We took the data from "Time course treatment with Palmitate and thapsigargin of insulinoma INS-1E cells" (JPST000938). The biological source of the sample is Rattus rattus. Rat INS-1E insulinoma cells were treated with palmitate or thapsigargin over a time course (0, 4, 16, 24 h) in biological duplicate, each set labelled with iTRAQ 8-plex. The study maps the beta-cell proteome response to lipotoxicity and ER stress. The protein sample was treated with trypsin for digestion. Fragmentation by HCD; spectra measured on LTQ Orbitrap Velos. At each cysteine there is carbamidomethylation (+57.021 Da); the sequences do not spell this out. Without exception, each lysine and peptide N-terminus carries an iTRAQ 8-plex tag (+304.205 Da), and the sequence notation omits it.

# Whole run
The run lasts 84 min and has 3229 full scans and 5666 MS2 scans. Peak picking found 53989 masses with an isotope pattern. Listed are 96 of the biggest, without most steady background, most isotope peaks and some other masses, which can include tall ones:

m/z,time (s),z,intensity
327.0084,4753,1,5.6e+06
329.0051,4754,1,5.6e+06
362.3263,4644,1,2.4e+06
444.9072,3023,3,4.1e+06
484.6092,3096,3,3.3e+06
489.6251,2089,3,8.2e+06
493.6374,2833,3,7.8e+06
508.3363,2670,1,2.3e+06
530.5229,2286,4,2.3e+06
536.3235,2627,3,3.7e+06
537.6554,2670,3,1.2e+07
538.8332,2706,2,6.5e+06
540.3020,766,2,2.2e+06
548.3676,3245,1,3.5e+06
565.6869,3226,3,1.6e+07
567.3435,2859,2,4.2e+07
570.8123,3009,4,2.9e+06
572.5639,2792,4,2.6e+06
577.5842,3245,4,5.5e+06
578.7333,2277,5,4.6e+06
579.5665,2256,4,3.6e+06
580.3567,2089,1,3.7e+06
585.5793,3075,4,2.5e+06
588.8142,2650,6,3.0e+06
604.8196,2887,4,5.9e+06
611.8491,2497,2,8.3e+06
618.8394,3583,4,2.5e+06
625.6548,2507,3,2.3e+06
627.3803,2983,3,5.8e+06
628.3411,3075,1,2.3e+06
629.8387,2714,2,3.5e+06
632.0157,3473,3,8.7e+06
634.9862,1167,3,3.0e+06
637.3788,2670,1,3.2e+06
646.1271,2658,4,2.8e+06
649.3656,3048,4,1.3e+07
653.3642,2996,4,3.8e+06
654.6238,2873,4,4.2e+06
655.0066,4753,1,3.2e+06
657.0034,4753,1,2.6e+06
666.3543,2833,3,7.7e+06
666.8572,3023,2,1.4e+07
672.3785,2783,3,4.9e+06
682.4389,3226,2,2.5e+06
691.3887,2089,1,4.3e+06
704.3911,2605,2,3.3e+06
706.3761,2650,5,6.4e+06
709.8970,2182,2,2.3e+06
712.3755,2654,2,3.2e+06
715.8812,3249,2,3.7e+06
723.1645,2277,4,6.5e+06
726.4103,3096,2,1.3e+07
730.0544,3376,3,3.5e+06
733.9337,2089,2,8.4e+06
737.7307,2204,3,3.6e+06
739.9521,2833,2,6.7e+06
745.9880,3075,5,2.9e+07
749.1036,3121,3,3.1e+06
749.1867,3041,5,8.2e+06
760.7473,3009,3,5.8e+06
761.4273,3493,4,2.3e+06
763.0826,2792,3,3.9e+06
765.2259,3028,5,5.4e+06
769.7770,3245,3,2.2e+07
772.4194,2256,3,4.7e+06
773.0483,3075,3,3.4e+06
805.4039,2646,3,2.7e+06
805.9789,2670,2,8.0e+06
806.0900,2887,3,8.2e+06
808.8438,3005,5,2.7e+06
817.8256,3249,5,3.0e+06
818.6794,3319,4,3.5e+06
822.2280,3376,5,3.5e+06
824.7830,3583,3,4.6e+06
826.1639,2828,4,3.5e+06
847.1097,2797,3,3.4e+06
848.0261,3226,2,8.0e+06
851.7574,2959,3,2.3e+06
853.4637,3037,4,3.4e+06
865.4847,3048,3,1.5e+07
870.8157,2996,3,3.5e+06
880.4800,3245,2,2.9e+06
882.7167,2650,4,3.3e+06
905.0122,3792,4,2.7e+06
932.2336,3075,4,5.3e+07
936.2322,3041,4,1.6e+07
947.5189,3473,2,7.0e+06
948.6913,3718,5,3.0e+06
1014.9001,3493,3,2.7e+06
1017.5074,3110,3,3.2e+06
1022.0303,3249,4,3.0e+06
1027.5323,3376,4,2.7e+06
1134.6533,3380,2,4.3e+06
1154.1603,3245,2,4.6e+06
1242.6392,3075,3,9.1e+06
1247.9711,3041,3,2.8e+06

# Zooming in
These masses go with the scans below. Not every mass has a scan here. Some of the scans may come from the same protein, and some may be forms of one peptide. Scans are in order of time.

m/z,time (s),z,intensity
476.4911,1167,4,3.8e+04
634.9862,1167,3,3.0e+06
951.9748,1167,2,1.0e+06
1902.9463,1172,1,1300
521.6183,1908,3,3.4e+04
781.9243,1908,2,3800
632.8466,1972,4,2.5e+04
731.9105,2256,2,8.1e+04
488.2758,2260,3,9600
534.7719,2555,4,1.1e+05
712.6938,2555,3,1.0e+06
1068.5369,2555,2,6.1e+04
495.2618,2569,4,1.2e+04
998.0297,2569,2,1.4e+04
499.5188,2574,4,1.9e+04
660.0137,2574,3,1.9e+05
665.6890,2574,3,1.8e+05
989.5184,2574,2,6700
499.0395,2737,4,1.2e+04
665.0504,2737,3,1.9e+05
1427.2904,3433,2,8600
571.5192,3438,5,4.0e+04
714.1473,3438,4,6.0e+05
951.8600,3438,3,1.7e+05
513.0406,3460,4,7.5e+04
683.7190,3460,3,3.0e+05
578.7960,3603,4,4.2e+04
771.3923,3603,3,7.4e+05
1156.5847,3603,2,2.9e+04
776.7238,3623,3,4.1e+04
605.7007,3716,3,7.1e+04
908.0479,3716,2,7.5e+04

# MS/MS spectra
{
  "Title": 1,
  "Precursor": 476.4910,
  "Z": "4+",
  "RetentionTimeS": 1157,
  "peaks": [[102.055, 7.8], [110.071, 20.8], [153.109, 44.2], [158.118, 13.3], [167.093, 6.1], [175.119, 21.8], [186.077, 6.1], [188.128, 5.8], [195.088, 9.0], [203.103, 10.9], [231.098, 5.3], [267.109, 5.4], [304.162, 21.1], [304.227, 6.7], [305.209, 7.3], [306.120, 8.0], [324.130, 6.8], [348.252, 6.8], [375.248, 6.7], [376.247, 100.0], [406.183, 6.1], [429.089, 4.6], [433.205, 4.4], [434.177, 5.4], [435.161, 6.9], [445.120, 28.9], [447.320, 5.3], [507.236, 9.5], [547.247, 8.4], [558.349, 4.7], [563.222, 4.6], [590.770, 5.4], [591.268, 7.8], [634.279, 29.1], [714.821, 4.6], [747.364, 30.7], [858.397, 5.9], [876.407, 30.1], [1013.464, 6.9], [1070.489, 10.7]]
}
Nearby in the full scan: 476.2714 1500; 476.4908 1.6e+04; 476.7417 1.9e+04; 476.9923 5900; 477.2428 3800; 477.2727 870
Annotation:
- y1 +R, 175.119
- y2 +E, 304.162
- y3 +E, 433.205
- y4 +N, 547.247
- y5 +S, 634.279
- y6 +L, 747.364
- y7 +E, 876.407
- y8 +H, 1013.464
- y8 2+, 507.236
- y9 +G, 1070.489
- y12 2+ +TEQ, 714.821
- b1 +A, 376.247
- y7-H2O, 858.397
- y10-H2O 2+, 590.770
- y10-NH3 2+, 591.268
- a1, 348.252
- a2, 447.320
- int GH-CO, 167.093
- int GH, 195.088
- int TE-CO, 203.103
- int TE, 231.098
- int HE, 267.109
- int GHE-H2O, 306.120
- int GHE, 324.130
- Imm-E, 102.055
- Imm-H, 110.071
- tag ion, 305.209
Possible sequences:
* AVTEQGHELSNEER, probability 99%
Source protein: 14-3-3 protein beta/alpha (Ywhab, P35213, Rattus norvegicus)

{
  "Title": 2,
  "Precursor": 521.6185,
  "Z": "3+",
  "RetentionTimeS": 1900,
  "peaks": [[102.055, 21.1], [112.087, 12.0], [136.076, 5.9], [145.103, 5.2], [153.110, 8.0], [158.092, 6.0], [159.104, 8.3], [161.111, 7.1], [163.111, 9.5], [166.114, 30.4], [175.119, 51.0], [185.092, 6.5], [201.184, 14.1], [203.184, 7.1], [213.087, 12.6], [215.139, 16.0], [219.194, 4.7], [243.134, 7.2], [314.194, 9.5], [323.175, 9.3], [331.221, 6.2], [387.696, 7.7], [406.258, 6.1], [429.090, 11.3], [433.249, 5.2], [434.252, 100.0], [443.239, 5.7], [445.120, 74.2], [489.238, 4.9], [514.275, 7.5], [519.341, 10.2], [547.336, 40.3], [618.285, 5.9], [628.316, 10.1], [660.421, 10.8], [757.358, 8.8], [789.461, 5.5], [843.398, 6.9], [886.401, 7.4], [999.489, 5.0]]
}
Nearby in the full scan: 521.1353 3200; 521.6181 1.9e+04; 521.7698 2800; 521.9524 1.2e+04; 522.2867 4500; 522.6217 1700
Annotation:
- y1 +R, 175.119
- y2 +R, 331.221
- y2 2+, 166.114
- y5 2+ +NAE, 323.175
- y6 2+ +E, 387.696
- b1 +E, 434.252
- b2 +I, 547.336
- b3 +L, 660.421
- b4 +E, 789.461
- y1-NH3, 158.092
- y2-NH3, 314.194
- y3-NH3, 443.239
- y4-NH3, 514.275
- y5-NH3, 628.316
- y6-NH3, 757.358
- y7-NH3, 886.401
- y8-NH3, 999.489
- a1, 406.258
- a2, 519.341
- int LE-CO, 215.139
- int LE, 243.134
- Imm-E, 102.055
- Imm-R-NH3, 112.087
Possible sequences:
* EILEENAERR, probability 99%
Source protein: Kinesin family member 20B (Kif20b, A0A8I6AFD4, Rattus norvegicus)

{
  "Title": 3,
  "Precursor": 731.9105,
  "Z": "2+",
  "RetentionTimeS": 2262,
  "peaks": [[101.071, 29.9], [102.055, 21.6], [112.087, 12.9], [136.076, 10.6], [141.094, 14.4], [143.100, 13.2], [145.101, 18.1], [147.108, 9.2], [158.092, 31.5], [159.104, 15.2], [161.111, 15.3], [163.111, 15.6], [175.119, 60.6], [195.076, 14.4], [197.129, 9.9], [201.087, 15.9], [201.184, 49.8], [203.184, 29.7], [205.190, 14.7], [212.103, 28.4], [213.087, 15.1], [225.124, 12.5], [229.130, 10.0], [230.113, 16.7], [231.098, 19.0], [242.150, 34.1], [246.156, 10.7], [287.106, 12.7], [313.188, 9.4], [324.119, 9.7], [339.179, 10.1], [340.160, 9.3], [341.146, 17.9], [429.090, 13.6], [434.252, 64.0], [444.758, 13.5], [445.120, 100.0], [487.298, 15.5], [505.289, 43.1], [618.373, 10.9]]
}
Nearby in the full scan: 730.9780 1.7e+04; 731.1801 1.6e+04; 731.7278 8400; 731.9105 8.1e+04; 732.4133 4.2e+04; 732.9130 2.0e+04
Annotation:
- y1 +R, 175.119
- y2 +A, 246.156
- y4 +IQ, 487.298
- b1 +E, 434.252
- b2 +A, 505.289
- b3 +I, 618.373
- y1-NH3, 158.092
- y2-NH3, 229.130
- int AIQ, 313.188
- Imm-Q, 101.071
- Imm-E, 102.055
- Imm-R-NH3, 112.087
Possible sequences:
* EAIQTEIQAR, probability 99%
Source protein: Nesprin-2 (Syne2, A0A8I5ZNW6, Rattus norvegicus)

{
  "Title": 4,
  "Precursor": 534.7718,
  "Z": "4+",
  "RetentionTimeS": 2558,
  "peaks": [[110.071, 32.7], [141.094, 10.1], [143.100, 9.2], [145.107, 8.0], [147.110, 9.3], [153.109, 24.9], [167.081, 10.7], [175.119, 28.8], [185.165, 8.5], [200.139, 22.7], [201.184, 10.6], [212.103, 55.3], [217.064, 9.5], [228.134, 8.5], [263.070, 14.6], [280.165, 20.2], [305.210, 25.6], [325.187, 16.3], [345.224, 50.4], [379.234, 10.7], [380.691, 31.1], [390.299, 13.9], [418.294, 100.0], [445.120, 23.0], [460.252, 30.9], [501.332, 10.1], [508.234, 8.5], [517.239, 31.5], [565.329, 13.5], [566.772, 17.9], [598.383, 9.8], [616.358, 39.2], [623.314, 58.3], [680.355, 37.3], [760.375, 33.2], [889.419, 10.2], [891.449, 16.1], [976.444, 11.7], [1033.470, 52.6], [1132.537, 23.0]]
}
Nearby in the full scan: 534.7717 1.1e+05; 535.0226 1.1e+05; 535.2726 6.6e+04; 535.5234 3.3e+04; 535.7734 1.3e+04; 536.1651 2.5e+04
Annotation:
- y1 +R, 175.119
- y3 +VA, 345.224
- y4 +D, 460.252
- y5 +Y, 623.314
- y6 +H, 760.375
- y6 2+, 380.691
- y7 +E, 889.419
- y8 +S, 976.444
- y9 +G, 1033.470
- y9 2+, 517.239
- y10 +V, 1132.537
- y10 2+, 566.772
- b1 +I, 418.294
- b2 +M[Oxidation], 565.329
- b3 +D, 680.355
- b5 +PN, 891.449
- y9-H2O 2+, 508.234
- b2-CH4SO, 501.332
- b3-CH4SO, 616.358
- a1, 390.299
- int NI-CO, 200.139
- int PN, 212.103
- int NI, 228.134
- int M[Oxidation]D, 263.070
- int PNI, 325.187
- Imm-H, 110.071
- tag ion, 305.210
Possible sequences:
* IM[Oxidation]DPNIVGSEHYDVAR, probability 99%
Source protein: ATP synthase F(1) complex catalytic subunit beta, mitochondrial (Atp5f1b, P10719, Rattus norvegicus)

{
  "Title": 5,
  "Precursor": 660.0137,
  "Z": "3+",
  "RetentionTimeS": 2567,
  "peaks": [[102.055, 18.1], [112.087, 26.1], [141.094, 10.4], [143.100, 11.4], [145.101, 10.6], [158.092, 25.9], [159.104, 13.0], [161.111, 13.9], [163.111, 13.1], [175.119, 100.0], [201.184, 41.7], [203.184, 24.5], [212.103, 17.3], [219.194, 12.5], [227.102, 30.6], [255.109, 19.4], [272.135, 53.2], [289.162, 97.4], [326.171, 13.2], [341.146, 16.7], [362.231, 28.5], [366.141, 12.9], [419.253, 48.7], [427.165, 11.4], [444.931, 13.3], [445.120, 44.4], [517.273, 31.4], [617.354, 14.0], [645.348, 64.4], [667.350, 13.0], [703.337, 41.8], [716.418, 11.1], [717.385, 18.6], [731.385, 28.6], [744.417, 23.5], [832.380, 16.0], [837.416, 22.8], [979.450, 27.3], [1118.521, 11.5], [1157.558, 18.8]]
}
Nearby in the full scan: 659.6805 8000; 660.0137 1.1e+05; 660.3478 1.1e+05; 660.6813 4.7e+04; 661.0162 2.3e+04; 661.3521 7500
Annotation:
- y1 +R, 175.119
- y2 +N, 289.162
- y4 +VE, 517.273
- y6 +GE, 703.337
- y7 +E, 832.380
- y8 +F, 979.450
- y11 2+ +VVR, 667.350
- b1 +G, 362.231
- b2 +G, 419.253
- b4 +PE, 645.348
- b5 +V, 744.417
- b11 2+, 731.385
- y1-NH3, 158.092
- y2-NH3, 272.135
- y9-NH3, 1118.521
- a4, 617.354
- a5, 716.418
- int PE, 227.102
- int PEV, 326.171
- Imm-E, 102.055
- Imm-R-NH3, 112.087
Possible sequences:
* GGPEVVRFEGEVENR, probability 99%
Source protein: A-kinase anchoring protein 17A (Akap17a, F1MAF2, Rattus norvegicus)

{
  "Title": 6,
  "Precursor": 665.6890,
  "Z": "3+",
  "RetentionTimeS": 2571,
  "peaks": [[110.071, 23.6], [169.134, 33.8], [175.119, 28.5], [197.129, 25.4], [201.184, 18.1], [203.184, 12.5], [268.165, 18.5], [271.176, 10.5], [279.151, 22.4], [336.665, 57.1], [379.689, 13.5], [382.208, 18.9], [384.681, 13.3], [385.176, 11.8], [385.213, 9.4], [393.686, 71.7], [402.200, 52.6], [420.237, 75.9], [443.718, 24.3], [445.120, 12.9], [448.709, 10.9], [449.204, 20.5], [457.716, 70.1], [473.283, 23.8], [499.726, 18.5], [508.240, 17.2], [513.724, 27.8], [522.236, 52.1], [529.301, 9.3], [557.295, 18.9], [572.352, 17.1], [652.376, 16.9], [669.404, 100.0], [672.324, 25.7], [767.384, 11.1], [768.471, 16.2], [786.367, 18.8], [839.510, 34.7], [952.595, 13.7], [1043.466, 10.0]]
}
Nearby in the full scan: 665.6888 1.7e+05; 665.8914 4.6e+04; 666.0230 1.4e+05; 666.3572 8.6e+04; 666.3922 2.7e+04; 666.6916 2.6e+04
Annotation:
- y1 +R, 175.119
- y4 +ANL, 473.283
- y5 +V, 572.352
- y6 +P, 669.404
- y7 +V, 768.471
- y8 +A, 839.510
- y9 +I, 952.595
- b1 +D, 420.237
- b2 +H, 557.295
- b2 2+, 279.151
- b3 +D, 672.324
- b3 2+, 336.665
- b4 +N, 786.367
- b4 2+, 393.686
- b5 2+ +Q, 457.716
- b6 +E, 1043.466
- b6 2+, 522.236
- y2-NH3, 271.176
- y3-NH3, 385.213
- y6-NH3, 652.376
- b4-H2O 2+, 384.681
- b4-NH3 2+, 385.176
- b5-H2O 2+, 448.709
- b5-NH3 2+, 449.204
- b6-NH3 2+, 513.724
- a2, 529.301
- int VP-CO, 169.134
- int VP, 197.129
- int AVP, 268.165
- int PVAN, 382.208
- Imm-H, 110.071
Possible sequences:
* DHDNQEIAVPVANLR, probability 99%
Source protein: Nucleoplasmin-3 (Npm3, D3ZYK9, Rattus norvegicus)

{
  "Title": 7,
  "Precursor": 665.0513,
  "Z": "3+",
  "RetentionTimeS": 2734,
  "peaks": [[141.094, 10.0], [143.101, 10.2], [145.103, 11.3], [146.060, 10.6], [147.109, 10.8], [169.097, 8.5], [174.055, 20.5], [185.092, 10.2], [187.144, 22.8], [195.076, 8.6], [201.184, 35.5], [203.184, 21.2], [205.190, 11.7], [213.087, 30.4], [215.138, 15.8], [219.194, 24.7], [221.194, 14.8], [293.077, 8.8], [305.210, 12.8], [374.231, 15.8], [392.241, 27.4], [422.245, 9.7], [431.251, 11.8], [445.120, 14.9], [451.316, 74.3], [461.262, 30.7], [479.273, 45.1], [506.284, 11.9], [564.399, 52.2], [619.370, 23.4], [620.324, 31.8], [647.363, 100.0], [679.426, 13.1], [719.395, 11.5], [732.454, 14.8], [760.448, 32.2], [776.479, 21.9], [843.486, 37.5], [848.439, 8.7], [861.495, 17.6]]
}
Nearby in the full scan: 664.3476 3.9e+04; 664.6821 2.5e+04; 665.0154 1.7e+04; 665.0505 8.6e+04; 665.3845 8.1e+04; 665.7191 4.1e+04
Annotation:
- y1 +K, 451.316
- y2 +I, 564.399
- y3 +D, 679.426
- y4 +P, 776.479
- b1 +S, 392.241
- b2 +S, 479.273
- b4 +PA, 647.363
- b5 +I, 760.448
- b6 +T, 861.495
- b2-H2O, 461.262
- b6-H2O, 843.486
- a4, 619.370
- a5, 732.454
- int PA, 169.097
- int SP, 185.092
- int IT-CO, 187.144
- int PD, 213.087
- int IT, 215.138
- tag ion, 305.210
Possible sequences:
* SSPAITLENPDIK, probability 99%
Source protein: NADH-cytochrome b5 reductase 3 (Cyb5r3, P20070, Rattus norvegicus)

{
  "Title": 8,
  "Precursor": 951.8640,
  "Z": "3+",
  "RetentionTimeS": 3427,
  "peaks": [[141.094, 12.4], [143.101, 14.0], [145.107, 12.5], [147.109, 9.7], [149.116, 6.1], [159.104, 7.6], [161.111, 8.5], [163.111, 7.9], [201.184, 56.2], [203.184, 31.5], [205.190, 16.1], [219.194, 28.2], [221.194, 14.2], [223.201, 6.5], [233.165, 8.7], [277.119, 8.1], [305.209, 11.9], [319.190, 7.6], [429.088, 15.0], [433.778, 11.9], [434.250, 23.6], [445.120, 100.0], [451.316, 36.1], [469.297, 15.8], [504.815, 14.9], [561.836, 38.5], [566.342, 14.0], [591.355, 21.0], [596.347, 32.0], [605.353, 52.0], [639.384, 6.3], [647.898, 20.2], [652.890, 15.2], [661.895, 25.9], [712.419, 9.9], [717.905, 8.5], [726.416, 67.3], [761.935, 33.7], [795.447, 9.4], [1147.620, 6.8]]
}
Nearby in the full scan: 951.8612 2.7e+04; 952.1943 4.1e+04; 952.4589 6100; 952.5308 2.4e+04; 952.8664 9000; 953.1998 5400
Annotation:
- y1 +K, 451.316
- y2 +D, 566.342
- y4 +TQ, 795.447
- b1 +E, 434.250
- b2 2+ +K, 433.778
- b3 2+ +A, 469.297
- b4 2+ +A, 504.815
- b5 2+ +N, 561.836
- b6 2+ +S, 605.353
- b7 2+ +L, 661.895
- b8 2+ +E, 726.416
- b9 2+ +A, 761.935
- b6-H2O 2+, 596.347
- b7-H2O 2+, 652.890
- b8-NH3 2+, 717.905
- int FE, 277.119
- tag ion, 305.209
Possible sequences:
* EKAANSLEAFIFETQDK, probability 99%
Source protein: Hypoxia up-regulated protein 1 (Hyou1, Q63617, Rattus norvegicus)

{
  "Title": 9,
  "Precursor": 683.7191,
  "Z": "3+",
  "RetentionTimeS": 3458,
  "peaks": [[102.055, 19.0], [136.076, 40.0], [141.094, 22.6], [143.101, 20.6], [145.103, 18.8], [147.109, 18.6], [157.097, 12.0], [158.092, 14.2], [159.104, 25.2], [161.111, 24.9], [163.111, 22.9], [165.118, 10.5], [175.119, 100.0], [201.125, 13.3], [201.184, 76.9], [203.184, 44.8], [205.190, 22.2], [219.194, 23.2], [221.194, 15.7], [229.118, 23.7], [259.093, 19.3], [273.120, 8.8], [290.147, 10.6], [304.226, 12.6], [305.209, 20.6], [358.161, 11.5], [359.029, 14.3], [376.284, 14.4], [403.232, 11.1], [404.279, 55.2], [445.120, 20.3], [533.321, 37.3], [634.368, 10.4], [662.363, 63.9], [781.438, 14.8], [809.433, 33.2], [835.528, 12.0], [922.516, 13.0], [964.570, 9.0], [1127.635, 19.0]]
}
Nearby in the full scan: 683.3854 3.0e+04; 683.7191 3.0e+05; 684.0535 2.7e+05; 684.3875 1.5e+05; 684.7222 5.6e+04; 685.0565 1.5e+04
Annotation:
- y1 +R, 175.119
- y2 +D, 290.147
- y3 +L, 403.232
- y4 +K, 835.528
- y5 +E, 964.570
- y6 +Y, 1127.635
- b1 +V, 404.279
- b2 +E, 533.321
- b3 +E, 662.363
- b4 +F, 809.433
- b5 +L, 922.516
- y1-NH3, 158.092
- y2-NH3, 273.120
- a1, 376.284
- a3, 634.368
- a4, 781.438
- int LD-CO, 201.125
- int LD, 229.118
- int EE, 259.093
- Imm-E, 102.055
- Imm-Y, 136.076
- tag ion, 305.209
Possible sequences:
* VEEFLYEKLDR, probability 99%
Source protein: Endophilin-B2 (Sh3glb2, Q5PPJ9, Rattus norvegicus)

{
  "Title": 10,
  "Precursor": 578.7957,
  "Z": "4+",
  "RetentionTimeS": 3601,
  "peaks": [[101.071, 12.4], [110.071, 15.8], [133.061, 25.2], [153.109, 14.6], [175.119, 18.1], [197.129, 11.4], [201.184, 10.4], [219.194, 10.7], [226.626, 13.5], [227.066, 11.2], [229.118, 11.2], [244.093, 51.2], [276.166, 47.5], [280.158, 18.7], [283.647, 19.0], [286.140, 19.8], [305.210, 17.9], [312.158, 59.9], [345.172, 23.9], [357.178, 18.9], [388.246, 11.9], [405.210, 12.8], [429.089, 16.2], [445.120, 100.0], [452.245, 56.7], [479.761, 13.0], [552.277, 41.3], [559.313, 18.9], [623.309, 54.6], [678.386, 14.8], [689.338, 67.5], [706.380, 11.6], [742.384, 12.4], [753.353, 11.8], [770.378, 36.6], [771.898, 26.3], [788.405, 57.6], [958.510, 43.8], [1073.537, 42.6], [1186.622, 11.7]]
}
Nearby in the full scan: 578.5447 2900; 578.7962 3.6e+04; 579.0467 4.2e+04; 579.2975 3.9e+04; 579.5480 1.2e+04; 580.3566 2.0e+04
Annotation:
- y1 +R, 175.119
- y2 +T, 276.166
- y3 +E, 405.210
- y4 +F, 552.277
- y5 +H, 689.338
- y5 2+, 345.172
- y6 +V, 788.405
- y8 +GI, 958.510
- y8 2+, 479.761
- y9 +D, 1073.537
- y10 +I, 1186.622
- y13 2+ +IDQ, 771.898
- b1 +M[Oxidation], 452.245
- b3 +NG, 623.309
- b4 +F, 770.378
- b3-CH4SO, 559.313
- b4-CH4SO, 706.380
- b4-NH3, 753.353
- a4, 742.384
- int ID, 229.118
- int DQ, 244.093
- int IDG, 286.140
- int IDQ, 357.178
- Imm-Q, 101.071
- Imm-H, 110.071
- tag ion, 305.210
Possible sequences:
* M[Oxidation]NGFIDQIDGIVHFETR, probability 99%
Source protein: COP9 signalosome complex subunit 4 (Cops4, Q68FS2, Rattus norvegicus)

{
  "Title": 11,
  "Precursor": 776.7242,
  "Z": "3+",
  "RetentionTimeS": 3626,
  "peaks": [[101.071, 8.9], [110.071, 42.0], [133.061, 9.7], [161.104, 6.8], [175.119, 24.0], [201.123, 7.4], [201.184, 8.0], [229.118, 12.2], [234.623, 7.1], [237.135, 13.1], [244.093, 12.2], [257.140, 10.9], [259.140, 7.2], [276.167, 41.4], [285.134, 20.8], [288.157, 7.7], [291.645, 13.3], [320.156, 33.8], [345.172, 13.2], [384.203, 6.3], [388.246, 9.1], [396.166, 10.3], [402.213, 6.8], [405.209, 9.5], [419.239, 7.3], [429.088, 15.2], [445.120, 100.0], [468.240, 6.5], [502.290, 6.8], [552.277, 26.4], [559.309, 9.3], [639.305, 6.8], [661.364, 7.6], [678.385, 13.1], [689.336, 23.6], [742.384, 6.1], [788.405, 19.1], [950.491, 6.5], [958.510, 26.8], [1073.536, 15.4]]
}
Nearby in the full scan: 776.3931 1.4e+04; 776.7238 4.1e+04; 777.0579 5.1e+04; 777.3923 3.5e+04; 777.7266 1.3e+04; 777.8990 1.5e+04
Against scan 10, the neutral mass is about 16.00 Da heavier. Recurring here: that scan's y2, y3, y4, y5, y5 2+, y6, y8 and y9. Shifted by that mass: that scan's b1 to 468.240, b3 to 639.305.
Annotation:
- y1 +R, 175.119
- y2 +T, 276.167
- y3 +E, 405.209
- y4 +F, 552.277
- y5 +H, 689.336
- y5 2+, 345.172
- y6 +V, 788.405
- y8 +GI, 958.510
- y9 +D, 1073.536
- b1 +M[Dioxidation], 468.240
- b3 +NG, 639.305
- y2-NH3, 259.140
- int ID-CO, 201.123
- int ID, 229.118
- int VH, 237.135
- int DQ, 244.093
- int HF-CO, 257.140
- int HF, 285.134
- int VHF, 384.203
- Imm-Q, 101.071
- Imm-H, 110.071
Possible sequences:
* M[Dioxidation]NGFIDQIDGIVHFETR, probability 90%
Source protein: COP9 signalosome complex subunit 4 (Cops4, Q68FS2, Rattus norvegicus)

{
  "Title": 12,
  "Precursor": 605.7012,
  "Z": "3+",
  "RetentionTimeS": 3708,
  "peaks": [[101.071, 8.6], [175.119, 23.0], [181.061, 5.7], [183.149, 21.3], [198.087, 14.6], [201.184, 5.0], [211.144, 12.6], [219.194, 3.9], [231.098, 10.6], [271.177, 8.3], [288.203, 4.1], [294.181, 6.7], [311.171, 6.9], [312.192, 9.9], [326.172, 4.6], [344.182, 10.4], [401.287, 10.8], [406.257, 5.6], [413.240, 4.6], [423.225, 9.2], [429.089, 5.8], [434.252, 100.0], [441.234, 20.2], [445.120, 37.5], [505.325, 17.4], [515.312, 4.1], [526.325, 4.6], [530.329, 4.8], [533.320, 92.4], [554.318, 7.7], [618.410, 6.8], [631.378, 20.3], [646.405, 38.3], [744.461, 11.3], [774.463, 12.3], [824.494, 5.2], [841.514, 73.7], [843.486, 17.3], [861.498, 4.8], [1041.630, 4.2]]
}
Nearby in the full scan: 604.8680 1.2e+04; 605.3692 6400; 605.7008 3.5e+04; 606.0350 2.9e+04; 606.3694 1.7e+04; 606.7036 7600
Annotation:
- y1 +R, 175.119
- y2 +I, 288.203
- y3 +I, 401.287
- y4 +E, 530.329
- y5 +T, 631.378
- y6 +L, 744.461
- y7 +P, 841.514
- y9 +SL, 1041.630
- b1 +E, 434.252
- b2 +V, 533.320
- b3 +L, 646.405
- b4 +Q, 774.463
- b5 +S, 861.498
- y2-NH3, 271.177
- y7-NH3, 824.494
- b2-H2O, 515.312
- b5-H2O, 843.486
- a1, 406.257
- a2, 505.325
- a3, 618.410
- int LP-CO, 183.149
- int LP, 211.144
- int TE, 231.098
- int PLT-H2O, 294.181
- int PLT, 312.192
- int LTE-H2O, 326.172
- int LTE, 344.182
- int PLTE, 441.234
- int PLTEI, 554.318
- Imm-Q, 101.071
Possible sequences:
* EVLQSLPLTEIIR, probability 99%
Source protein: Signal transducer and activator of transcription (Stat2, Q5XI26, Rattus norvegicus)

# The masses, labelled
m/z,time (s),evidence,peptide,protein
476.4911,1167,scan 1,AVTEQGHELSNEER,Ywhab
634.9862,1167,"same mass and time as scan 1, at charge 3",AVTEQGHELSNEER,Ywhab
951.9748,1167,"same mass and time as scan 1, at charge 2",AVTEQGHELSNEER,Ywhab
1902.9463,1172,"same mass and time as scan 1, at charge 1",AVTEQGHELSNEER,Ywhab
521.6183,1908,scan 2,EILEENAERR,Kif20b
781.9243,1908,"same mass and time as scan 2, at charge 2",EILEENAERR,Kif20b
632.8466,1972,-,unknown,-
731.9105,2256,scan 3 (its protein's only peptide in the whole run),EAIQTEIQAR,Syne2 (rests on one peptide)
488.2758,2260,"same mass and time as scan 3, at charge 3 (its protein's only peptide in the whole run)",EAIQTEIQAR,Syne2 (rests on one peptide)
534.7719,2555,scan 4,IM[Oxidation]DPNIVGSEHYDVAR,Atp5f1b
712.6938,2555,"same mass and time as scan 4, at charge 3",IM[Oxidation]DPNIVGSEHYDVAR,Atp5f1b
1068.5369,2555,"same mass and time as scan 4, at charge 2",IM[Oxidation]DPNIVGSEHYDVAR,Atp5f1b
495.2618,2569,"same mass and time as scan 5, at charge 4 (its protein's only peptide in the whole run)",GGPEVVRFEGEVENR,Akap17a (rests on one peptide)
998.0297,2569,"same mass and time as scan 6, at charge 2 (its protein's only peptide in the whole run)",DHDNQEIAVPVANLR,Npm3 (rests on one peptide)
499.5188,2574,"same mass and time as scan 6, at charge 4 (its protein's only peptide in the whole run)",DHDNQEIAVPVANLR,Npm3 (rests on one peptide)
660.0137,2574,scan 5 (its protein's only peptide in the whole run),GGPEVVRFEGEVENR,Akap17a (rests on one peptide)
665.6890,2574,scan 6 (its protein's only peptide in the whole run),DHDNQEIAVPVANLR,Npm3 (rests on one peptide)
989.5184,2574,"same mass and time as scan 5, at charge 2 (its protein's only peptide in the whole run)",GGPEVVRFEGEVENR,Akap17a (rests on one peptide)
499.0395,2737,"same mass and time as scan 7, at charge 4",SSPAITLENPDIK,Cyb5r3
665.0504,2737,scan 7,SSPAITLENPDIK,Cyb5r3
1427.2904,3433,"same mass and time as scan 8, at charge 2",EKAANSLEAFIFETQDK,Hyou1
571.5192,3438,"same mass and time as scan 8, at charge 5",EKAANSLEAFIFETQDK,Hyou1
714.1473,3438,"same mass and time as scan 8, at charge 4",EKAANSLEAFIFETQDK,Hyou1
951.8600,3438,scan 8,EKAANSLEAFIFETQDK,Hyou1
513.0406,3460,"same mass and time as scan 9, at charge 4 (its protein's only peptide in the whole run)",VEEFLYEKLDR,Sh3glb2 (rests on one peptide)
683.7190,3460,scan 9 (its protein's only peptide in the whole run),VEEFLYEKLDR,Sh3glb2 (rests on one peptide)
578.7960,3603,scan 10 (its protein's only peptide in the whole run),M[Oxidation]NGFIDQIDGIVHFETR,Cops4 (rests on one peptide)
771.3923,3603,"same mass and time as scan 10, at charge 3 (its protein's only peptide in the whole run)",M[Oxidation]NGFIDQIDGIVHFETR,Cops4 (rests on one peptide)
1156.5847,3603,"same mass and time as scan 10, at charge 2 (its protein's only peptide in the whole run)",M[Oxidation]NGFIDQIDGIVHFETR,Cops4 (rests on one peptide)
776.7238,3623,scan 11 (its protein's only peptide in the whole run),M[Dioxidation]NGFIDQIDGIVHFETR,Cops4 (rests on one peptide)
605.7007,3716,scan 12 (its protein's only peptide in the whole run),EVLQSLPLTEIIR,Stat2 (rests on one peptide)
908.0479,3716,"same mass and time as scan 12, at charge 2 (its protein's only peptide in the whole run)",EVLQSLPLTEIIR,Stat2 (rests on one peptide)